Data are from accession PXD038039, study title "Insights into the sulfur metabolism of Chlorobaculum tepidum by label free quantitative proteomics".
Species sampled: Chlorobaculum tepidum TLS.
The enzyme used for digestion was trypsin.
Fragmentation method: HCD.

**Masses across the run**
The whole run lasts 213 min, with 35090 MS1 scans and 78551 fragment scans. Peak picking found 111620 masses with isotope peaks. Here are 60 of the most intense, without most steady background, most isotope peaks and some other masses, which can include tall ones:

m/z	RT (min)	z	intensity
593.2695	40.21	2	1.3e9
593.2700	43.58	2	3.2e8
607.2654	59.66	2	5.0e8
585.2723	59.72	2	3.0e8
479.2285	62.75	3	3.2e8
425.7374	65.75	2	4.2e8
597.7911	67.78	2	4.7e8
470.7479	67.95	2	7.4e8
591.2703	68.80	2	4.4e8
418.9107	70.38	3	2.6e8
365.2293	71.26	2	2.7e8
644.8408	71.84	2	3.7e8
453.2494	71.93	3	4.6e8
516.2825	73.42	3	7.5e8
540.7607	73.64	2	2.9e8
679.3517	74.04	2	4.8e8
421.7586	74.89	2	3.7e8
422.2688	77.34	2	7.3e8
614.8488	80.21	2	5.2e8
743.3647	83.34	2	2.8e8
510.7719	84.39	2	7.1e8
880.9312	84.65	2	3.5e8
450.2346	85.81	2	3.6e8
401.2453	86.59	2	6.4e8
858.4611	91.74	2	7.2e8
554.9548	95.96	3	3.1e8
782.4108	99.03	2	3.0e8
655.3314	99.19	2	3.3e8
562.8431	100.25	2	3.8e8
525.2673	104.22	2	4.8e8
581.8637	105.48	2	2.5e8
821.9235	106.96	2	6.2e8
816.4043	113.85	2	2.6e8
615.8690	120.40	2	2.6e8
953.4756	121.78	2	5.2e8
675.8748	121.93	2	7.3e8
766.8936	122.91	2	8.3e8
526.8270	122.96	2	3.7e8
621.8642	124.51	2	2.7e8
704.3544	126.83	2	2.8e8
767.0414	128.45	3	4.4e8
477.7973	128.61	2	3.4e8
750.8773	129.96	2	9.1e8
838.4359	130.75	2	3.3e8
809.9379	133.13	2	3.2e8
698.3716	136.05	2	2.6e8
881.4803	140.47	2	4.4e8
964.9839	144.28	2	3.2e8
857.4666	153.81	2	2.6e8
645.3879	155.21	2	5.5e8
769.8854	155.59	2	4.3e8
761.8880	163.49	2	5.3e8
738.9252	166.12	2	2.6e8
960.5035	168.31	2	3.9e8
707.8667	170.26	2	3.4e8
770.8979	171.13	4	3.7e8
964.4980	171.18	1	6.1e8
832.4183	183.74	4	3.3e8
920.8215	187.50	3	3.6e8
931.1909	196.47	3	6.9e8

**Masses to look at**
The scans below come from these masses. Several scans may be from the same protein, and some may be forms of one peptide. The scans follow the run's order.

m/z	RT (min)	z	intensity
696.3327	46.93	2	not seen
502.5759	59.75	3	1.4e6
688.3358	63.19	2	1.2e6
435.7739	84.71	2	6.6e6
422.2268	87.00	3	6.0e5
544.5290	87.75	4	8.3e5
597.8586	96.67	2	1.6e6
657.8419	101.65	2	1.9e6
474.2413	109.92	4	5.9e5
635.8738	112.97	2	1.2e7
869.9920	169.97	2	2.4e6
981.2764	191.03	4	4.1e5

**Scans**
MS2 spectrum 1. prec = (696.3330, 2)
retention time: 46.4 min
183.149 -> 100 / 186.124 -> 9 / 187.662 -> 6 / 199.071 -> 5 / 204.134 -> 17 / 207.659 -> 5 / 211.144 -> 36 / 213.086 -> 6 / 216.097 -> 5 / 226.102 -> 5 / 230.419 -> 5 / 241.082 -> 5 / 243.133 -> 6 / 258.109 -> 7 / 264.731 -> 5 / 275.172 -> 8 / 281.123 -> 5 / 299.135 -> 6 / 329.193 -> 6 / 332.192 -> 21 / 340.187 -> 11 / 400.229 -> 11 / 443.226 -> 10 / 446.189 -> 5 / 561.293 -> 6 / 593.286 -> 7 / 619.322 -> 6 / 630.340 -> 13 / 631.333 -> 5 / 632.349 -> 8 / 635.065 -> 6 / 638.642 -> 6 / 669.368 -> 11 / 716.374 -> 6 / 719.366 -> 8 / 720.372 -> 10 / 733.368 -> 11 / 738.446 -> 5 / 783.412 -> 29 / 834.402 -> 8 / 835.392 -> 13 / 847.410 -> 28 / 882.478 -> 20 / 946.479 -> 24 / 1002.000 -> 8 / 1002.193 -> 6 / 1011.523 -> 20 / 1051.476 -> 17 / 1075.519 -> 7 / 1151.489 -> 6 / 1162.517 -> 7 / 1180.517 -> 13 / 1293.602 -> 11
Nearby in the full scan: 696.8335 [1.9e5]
Fragment matches:
ion	m/z
b(3)-H2O	299.135
y(3)	329.193
y(4)	400.229
b(4)	446.189
y(11)-H2O^2	593.286
y(7)-CH4SO	669.368
y(7)	733.368
y(8)-CH4SO	783.412
y(8)	847.410
y(9)-CH4SO	882.478
y(9)	946.479
y(10)-CH4SO	1011.523
y(10)	1075.519
Likeliest peptide: TSQEVNSM[Oxidation]VAGPR
Match probability: 0.99

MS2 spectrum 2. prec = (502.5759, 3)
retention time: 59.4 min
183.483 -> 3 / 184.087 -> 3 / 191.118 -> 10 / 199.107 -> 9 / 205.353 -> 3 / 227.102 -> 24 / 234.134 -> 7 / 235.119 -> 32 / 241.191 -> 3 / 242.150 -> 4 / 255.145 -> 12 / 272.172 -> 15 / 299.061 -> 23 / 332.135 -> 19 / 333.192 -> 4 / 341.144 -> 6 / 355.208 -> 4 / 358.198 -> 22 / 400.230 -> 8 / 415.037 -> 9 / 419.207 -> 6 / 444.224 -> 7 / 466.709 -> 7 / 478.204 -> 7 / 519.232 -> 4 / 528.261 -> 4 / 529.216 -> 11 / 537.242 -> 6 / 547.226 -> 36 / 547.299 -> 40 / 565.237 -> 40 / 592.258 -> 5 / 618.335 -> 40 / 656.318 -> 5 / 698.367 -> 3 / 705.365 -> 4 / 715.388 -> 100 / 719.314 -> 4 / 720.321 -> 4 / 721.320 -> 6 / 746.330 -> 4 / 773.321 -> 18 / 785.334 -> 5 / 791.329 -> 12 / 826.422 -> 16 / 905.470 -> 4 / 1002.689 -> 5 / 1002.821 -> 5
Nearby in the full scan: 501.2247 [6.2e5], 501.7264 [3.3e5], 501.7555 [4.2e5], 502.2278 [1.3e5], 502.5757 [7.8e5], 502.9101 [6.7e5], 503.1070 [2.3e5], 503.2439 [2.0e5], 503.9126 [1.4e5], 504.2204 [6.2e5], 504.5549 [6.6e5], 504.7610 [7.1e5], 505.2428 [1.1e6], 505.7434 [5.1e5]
Fragment matches:
ion	m/z
int. PE-CO	199.107
int. PE	227.102
b(2)	235.119
y(2)-NH3	255.145
y(2)	272.172
b(3)-H2O	332.135
int. PDQ	341.144
y(6)^2	358.198
y(3)	400.230
int. PAFQ	444.224
b(4)	478.204
a(5)	537.242
b(5)-H2O	547.226
y(4)	547.299
b(5)	565.237
y(5)	618.335
y(6)-NH3	698.367
y(6)	715.388
b(7)-H2O	773.321
b(7)	791.329
y(7)-H2O	826.422
Likeliest peptide: HPDQSPEPAFQPR
Match probability: 0.99

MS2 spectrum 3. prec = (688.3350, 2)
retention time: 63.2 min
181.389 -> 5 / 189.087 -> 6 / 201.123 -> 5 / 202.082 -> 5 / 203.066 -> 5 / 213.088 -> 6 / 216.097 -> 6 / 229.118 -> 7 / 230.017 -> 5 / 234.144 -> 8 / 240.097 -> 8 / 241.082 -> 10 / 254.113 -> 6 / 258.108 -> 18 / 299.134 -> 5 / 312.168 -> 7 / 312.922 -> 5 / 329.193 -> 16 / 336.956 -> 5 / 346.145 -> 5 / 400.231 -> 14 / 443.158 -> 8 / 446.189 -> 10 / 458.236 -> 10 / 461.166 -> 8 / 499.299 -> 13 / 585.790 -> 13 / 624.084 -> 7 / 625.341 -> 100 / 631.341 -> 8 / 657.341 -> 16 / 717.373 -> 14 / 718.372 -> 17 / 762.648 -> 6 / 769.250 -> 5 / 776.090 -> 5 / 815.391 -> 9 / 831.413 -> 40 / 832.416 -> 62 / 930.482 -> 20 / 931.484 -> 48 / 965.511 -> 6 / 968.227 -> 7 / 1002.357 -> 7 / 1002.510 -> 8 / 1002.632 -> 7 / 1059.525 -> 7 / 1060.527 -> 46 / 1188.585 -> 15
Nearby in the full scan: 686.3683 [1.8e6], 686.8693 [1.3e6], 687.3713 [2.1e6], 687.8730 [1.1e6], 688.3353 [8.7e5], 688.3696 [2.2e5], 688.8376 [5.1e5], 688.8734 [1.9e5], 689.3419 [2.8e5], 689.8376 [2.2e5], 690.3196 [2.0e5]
Relative to scan 1, this peptide measures about 16.00 Da lighter. Shared peaks include that scan's b(4), y(3) and y(4). Shifted by that mass: that scan's y(7) to 717.373, y(8) to 831.413, y(9) to 930.482, y(10) to 1059.525.
Fragment matches:
ion	m/z
b(2)	189.087
b(3)-H2O	299.134
y(3)-NH3	312.168
y(3)	329.193
y(4)	400.231
b(4)	446.189
y(5)	499.299
y(7)	717.373
y(8)	831.413
y(9)	930.482
y(10)	1059.525
Likeliest peptide: TSQEVNSMVAGPR
Match probability: 0.99

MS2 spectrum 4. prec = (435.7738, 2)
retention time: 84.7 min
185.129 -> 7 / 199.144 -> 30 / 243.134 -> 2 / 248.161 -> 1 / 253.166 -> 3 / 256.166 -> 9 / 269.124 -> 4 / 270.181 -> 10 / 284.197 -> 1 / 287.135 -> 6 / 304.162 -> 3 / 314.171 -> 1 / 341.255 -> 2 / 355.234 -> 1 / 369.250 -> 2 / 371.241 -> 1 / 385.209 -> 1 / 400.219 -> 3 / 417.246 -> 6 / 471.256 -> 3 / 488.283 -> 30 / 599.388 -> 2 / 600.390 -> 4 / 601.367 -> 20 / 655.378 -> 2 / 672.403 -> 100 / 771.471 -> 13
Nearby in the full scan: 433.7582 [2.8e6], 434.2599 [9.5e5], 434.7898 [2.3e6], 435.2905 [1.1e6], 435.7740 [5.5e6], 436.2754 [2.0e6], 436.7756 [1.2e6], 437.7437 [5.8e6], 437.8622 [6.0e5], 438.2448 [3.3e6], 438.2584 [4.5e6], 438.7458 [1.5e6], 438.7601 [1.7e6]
Fragment matches:
ion	m/z
int. AI	185.129
b(2)	199.144
int. IE	243.134
int. AIA	256.166
b(3)	270.181
int. VAI	284.197
y(2)-NH3	287.135
y(2)	304.162
int. AIE	314.171
int. VAIA	355.234
int. AIAI	369.250
y(3)-NH3	400.219
y(3)	417.246
y(4)-NH3	471.256
y(4)	488.283
y(5)	601.367
y(6)-NH3	655.378
y(6)	672.403
y(7)	771.471
Likeliest peptide: VVAIAIER
Match probability: 0.99

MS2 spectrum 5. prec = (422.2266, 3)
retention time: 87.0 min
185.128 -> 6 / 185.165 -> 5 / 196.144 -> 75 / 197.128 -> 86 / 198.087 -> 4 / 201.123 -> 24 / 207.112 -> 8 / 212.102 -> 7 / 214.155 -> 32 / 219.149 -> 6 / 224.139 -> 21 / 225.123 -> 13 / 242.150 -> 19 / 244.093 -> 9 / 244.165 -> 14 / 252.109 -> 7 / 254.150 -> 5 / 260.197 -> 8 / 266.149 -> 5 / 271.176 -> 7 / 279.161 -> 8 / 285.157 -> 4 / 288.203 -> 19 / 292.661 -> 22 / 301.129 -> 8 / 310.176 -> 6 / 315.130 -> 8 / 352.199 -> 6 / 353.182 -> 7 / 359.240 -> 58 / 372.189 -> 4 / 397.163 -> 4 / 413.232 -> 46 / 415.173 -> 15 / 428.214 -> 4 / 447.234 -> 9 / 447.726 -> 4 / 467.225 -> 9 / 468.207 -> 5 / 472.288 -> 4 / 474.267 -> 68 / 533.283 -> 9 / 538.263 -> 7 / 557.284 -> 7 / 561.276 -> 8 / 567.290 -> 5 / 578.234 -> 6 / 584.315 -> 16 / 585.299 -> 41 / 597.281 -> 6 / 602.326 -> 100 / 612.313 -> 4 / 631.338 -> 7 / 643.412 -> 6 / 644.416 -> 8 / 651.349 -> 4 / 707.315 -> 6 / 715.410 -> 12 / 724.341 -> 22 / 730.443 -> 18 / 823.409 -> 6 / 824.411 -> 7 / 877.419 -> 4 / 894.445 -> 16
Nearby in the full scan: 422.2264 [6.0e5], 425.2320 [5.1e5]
Fragment matches:
ion	m/z
b(2)	201.123
a(3)	244.165
b(3)-H2O	254.150
y(2)	310.176
y(3)	447.234
y(7)^2	447.726
y(4)	561.276
y(5)-NH3	707.315
y(5)	724.341
y(6)	823.409
y(7)-NH3	877.419
y(7)	894.445
Likeliest peptide: SLAVAVYNHYK
Match probability: 0.90

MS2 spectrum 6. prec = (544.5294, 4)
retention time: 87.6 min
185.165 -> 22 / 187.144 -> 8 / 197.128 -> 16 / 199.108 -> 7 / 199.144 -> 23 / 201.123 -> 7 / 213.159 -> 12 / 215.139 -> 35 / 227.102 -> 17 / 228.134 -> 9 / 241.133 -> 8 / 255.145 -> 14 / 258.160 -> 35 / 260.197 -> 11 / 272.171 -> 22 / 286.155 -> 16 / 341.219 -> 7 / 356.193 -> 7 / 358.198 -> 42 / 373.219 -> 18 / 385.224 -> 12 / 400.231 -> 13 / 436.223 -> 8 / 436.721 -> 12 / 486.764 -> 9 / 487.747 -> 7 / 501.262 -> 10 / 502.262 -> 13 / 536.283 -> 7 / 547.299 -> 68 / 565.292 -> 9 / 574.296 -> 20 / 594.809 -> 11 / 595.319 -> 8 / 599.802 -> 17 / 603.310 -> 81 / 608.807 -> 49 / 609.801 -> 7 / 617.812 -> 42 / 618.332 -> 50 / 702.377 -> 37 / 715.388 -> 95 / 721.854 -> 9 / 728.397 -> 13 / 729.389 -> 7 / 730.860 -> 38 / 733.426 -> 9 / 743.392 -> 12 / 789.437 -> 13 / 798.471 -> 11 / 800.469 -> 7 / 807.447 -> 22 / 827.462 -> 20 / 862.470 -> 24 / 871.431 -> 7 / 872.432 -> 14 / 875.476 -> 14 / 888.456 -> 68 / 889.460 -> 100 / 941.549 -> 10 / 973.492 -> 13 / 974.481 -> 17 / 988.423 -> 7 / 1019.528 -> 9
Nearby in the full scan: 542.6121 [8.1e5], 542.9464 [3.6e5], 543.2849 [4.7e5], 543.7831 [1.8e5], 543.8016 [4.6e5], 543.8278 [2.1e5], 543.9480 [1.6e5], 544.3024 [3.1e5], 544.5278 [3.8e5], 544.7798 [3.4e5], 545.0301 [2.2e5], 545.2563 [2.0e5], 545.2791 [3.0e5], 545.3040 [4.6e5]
Compared with scan 2, this peptide measures about 669.38 Da heavier. Recurring here: scan 2's y(2), y(3), y(4), y(5), y(6) and y(6)^2.
Fragment matches:
ion	m/z
int. PE-CO	199.108
int. IS	201.123
a(2)	215.139
int. PE	227.102
y(2)-NH3	255.145
y(2)	272.171
y(6)^2	358.198
y(3)	400.231
b(9)-H2O^2	501.262
y(4)	547.299
b(10)-H2O^2	565.292
b(10)^2	574.296
b(11)-H2O^2	608.807
b(11)^2	617.812
y(5)	618.332
y(6)	715.388
b(13)-H2O^2	721.854
b(13)^2	730.860
b(7)-H2O	789.437
b(7)	807.447
b(9)	1019.528
Likeliest peptide: EISAIRHPDQSPEPAFQPR
Match probability: 0.99

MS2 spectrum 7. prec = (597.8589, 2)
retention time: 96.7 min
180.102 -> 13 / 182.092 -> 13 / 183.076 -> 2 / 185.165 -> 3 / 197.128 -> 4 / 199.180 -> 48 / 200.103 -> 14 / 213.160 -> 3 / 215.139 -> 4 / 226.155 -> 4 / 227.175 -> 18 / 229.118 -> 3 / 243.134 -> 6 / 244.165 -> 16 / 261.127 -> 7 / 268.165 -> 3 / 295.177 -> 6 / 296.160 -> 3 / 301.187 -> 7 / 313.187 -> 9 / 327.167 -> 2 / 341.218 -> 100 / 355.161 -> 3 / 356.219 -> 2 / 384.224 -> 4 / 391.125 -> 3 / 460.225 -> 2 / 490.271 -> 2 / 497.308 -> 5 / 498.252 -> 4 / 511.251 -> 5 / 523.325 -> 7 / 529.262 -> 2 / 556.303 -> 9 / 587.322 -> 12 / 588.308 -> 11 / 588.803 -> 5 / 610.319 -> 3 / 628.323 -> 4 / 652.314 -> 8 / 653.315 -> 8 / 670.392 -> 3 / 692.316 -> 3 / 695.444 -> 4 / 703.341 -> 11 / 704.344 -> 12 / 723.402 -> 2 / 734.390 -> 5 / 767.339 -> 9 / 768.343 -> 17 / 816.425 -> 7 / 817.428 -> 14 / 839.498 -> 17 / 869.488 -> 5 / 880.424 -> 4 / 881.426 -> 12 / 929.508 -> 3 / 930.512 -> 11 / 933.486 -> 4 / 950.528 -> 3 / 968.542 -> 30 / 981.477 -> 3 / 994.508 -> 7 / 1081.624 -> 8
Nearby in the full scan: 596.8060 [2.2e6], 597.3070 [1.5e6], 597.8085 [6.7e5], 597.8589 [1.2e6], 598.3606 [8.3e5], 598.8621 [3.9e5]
Fragment matches:
ion	m/z
int. VP	197.128
a(2)	199.180
int. LE-CO	215.139
y(2)-H2O	226.155
b(2)	227.175
int. LE	243.134
y(2)	244.165
y(3)	341.218
b(3)	356.219
y(5)	497.308
y(7)	695.444
y(9)	839.498
y(10)-H2O	950.528
y(10)	968.542
y(11)	1081.624
Likeliest peptide: ILEGSVVGVPPK
Match probability: 0.99
Likely interfering peptide: QAIIDGFM[Oxidation]GPK, 2+, precursor 596.81. Ions: b(2) 200.103, y(3) 301.187, b(3) 313.187, y(6) 652.314, y(7) 767.339, y(8) 880.424

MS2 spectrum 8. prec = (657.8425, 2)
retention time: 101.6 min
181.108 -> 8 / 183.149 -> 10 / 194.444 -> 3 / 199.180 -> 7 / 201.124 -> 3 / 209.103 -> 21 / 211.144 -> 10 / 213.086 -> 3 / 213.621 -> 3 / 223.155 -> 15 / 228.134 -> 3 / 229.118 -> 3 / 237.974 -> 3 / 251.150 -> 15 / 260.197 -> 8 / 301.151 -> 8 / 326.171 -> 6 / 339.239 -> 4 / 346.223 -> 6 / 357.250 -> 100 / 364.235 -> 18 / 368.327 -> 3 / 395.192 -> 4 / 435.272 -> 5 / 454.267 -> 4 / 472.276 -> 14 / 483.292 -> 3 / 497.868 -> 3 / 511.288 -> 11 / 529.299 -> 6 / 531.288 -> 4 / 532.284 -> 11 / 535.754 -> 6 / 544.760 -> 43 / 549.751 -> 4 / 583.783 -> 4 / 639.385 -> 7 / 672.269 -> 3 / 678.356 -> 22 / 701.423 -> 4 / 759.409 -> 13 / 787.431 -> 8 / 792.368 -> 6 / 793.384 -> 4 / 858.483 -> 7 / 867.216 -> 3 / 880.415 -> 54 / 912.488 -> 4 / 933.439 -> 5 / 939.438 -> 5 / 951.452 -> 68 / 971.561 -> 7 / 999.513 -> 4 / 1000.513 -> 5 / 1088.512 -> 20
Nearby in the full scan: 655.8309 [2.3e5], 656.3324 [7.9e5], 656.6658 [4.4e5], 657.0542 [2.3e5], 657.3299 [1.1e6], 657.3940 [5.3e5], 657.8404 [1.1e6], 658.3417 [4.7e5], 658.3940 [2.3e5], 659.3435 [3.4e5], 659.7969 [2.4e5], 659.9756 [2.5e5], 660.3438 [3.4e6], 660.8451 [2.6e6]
Fragment matches:
ion	m/z
int. HA-CO	181.108
a(2)	199.180
int. HA	209.103
int. LH-CO	223.155
int. NL	228.134
int. LH	251.150
b(3)-H2O	346.223
b(3)	364.235
b(4)	435.272
y(4)	531.288
y(9)-H2O^2	535.754
y(9)^2	544.760
y(5)	678.356
y(6)	793.384
y(7)	880.415
y(8)-H2O	933.439
y(8)	951.452
y(9)	1088.512
Likeliest peptide: LLHASDFNLER
Match probability: 0.99

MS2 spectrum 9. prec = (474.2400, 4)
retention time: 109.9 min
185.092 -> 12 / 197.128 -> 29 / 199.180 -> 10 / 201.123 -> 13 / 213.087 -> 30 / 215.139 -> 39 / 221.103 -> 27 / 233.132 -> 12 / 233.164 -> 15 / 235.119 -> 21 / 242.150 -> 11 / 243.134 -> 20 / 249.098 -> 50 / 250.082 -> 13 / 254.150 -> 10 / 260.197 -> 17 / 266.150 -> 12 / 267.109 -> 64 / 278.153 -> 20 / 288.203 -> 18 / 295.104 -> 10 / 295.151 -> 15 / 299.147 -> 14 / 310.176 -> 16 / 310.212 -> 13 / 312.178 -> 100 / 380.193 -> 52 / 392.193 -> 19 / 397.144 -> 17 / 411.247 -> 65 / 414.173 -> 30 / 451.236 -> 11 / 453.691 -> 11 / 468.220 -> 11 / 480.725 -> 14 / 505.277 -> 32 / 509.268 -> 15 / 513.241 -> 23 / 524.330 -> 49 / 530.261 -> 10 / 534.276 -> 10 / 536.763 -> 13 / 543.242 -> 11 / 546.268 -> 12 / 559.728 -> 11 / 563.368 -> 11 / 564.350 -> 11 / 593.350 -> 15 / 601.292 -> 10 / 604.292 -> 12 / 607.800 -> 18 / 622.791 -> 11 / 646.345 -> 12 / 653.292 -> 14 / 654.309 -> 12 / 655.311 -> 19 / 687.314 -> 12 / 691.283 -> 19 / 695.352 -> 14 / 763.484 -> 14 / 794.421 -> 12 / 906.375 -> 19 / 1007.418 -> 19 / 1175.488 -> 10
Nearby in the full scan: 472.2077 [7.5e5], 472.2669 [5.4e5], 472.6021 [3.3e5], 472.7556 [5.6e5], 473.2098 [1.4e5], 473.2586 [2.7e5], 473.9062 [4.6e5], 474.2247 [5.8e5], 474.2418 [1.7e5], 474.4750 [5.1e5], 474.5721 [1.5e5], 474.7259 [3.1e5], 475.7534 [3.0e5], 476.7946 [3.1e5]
Fragment matches: no assignments
Likeliest peptide: none found

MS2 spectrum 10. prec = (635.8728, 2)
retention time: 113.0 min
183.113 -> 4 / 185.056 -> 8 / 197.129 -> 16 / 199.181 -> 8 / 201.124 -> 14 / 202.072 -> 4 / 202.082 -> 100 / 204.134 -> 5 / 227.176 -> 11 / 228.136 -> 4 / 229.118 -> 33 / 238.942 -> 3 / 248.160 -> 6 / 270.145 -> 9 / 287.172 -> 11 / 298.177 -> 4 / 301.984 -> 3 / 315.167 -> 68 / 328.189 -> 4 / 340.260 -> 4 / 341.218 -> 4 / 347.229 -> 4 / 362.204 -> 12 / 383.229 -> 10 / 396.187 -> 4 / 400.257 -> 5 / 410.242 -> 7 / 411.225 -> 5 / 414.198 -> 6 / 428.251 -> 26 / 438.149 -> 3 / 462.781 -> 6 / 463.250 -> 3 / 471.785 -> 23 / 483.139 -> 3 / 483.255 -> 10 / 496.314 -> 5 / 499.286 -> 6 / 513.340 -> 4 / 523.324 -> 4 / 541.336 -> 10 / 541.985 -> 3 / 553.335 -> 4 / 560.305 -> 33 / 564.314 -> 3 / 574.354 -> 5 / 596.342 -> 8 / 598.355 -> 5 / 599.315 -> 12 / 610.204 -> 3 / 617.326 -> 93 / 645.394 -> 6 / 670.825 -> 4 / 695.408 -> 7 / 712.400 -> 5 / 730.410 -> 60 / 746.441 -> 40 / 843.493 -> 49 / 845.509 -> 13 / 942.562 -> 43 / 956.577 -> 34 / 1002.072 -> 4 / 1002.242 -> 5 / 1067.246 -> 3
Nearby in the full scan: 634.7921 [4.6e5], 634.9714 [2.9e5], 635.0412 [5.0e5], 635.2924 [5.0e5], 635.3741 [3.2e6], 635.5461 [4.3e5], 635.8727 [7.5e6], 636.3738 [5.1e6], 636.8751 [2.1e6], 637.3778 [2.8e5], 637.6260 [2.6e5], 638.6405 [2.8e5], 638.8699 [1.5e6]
Fragment matches:
ion	m/z
b(2)-NH3	185.056
int. IL-CO	199.181
b(2)	202.082
y(2)	204.134
int. IL	227.176
int. NI	228.136
a(3)	287.172
b(3)	315.167
int. ILL	340.260
int. NIL	341.218
y(4)	362.204
a(4)	400.257
b(4)-H2O	410.242
b(4)-NH3	411.225
int. PTGTG	414.198
b(4)	428.251
y(5)	463.250
a(5)	513.340
b(5)-H2O	523.324
b(5)	541.336
y(6)	560.305
y(7)-H2O	599.315
y(7)	617.326
y(8)-H2O	712.400
y(8)	730.410
y(9)	843.493
y(10)	956.577
Likeliest peptide: SNILLIGPTGTGK
Match probability: 0.99
Likely interfering peptide: LDVPVTANIVTK, 2+, precursor 635.37. Ions: b(2) 229.118, y(2) 248.160, b(3) 328.189, y(3) 347.229, y(5) 574.354, y(6) 645.394, y(7) 746.441, y(8) 845.509, y(9) 942.562

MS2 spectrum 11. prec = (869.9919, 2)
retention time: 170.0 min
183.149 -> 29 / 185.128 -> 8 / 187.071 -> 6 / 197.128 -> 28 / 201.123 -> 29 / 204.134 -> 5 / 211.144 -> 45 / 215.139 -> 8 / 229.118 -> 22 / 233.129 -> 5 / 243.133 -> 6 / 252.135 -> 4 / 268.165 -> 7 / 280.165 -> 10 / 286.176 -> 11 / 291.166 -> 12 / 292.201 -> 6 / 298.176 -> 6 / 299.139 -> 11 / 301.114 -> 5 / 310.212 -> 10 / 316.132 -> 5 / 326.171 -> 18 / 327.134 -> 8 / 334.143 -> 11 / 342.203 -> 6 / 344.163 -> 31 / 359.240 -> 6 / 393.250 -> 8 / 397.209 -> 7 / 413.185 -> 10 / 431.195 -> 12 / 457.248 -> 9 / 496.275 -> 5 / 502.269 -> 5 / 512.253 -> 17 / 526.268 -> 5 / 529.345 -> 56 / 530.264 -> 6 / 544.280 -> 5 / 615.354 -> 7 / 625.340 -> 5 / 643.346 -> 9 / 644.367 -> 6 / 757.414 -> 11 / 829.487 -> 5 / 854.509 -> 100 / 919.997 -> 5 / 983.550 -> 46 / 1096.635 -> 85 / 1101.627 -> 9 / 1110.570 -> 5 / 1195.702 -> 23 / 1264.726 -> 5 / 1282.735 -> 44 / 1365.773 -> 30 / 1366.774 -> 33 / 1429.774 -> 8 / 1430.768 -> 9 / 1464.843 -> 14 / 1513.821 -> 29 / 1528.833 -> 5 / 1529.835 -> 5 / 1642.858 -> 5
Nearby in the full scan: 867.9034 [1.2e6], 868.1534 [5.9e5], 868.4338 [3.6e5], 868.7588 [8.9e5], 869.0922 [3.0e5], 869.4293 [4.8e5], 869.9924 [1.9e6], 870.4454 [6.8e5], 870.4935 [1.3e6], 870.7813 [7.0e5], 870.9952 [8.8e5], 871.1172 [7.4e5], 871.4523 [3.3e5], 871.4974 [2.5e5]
Fragment matches:
ion	m/z
a(2)	183.149
int. AL	185.128
int. DA	187.071
int. PV	197.128
b(2)	211.144
int. LE-CO	215.139
int. LE	243.133
b(3)-H2O	292.201
b(3)	310.212
int. VM[Oxidation]S-H2O	316.132
int. PLD	326.171
int. VM[Oxidation]S	334.143
int. PVM[Oxidation]	344.163
y(3)	359.240
b(4)-CH4SO	393.250
int. PLDA	397.209
int. PVM[Oxidation]S	431.195
b(4)	457.248
int. PLDAV	496.275
b(5)-H2O	526.268
y(5)	529.345
int. PVM[Oxidation]SV	530.264
b(5)	544.280
a(6)	615.354
b(6)-H2O	625.340
b(6)	643.346
y(6)	644.367
y(8)	854.509
y(9)	983.550
y(10)	1096.635
y(11)	1195.702
y(12)-H2O	1264.726
y(12)	1282.735
y(13)-CH4SO	1365.773
y(13)-CH4SO isotope	1366.774
y(13)	1429.774
y(13) isotope	1430.768
y(14)-CH4SO	1464.843
y(14)	1528.833
y(14) isotope	1529.835
Likeliest peptide: LPVM[Oxidation]SVLEPLDAVALR
Match probability: 0.99
Likely interfering peptide: DLIEGENPVEPLSDDRLAELLSGK, 3+, precursor 870.45. Ions: y(2) 204.134, b(2) 229.118, y(3) 291.166, b(3) 342.203, y(10) 1101.627, y(14) 1513.821, y(15) 1642.858

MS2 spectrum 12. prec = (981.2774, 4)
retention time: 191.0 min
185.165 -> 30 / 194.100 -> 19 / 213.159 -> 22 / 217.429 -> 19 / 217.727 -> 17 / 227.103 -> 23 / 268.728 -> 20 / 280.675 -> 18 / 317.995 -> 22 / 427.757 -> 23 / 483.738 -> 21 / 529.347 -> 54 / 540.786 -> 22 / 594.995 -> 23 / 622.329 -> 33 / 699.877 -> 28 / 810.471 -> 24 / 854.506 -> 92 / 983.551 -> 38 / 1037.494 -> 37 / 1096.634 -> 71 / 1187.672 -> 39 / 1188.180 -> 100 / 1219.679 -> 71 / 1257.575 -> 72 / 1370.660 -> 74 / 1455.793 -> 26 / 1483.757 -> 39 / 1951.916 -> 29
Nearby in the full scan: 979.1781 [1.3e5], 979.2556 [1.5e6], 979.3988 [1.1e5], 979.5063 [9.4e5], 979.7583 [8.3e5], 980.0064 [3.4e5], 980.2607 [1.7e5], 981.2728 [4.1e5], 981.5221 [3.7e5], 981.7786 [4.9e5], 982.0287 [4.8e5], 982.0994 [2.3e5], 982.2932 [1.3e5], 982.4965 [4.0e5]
Fragment matches:
ion	m/z
a(2)	185.165
b(2)	213.159
int. PE	227.103
y(8)^2	427.757
y(5)	529.347
y(8)	854.506
y(9)	983.551
b(9)	1037.494
y(10)	1096.634
y(22)-CH4SO^2	1187.672
y(22)-CH4SO^2 isotope	1188.180
y(22)^2	1219.679
b(11)	1257.575
b(12)	1370.660
b(13)	1483.757
Likeliest peptide: LVTQDDLHDYGLIPEFIGRLPVM[Oxidation]SVLEPLDAVALR at M+1
Match probability: 0.90

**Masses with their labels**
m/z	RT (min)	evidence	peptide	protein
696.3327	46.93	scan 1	TSQEVNSM[Oxidation]VAGPR	clpX
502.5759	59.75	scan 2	HPDQSPEPAFQPR	clpX
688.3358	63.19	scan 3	TSQEVNSMVAGPR	clpX
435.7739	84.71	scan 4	VVAIAIER	clpX
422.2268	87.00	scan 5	SLAVAVYNHYK	clpX
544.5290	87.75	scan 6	EISAIRHPDQSPEPAFQPR	clpX
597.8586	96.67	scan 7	ILEGSVVGVPPK	clpX
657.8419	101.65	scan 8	LLHASDFNLER	clpX
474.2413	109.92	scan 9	unknown	-
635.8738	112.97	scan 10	SNILLIGPTGTGK	clpX
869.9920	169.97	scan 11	LPVM[Oxidation]SVLEPLDAVALR	clpX
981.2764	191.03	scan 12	LVTQDDLHDYGLIPEFIGRLPVM[Oxidation]SVLEPLDAVALR at M+1	clpX

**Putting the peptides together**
- Scans 1, 2, 3, 4, 5, 6, 7, 8, 10, 11 and 12: 10 peptides of ATP-dependent Clp protease ATP-binding subunit ClpX (clpX, Q8KFC3). These scans cover residues 32-44, 62-80, 104-114, 132-144, 184-194, 233-244, 306-340 and 375-382 of its 439 residues.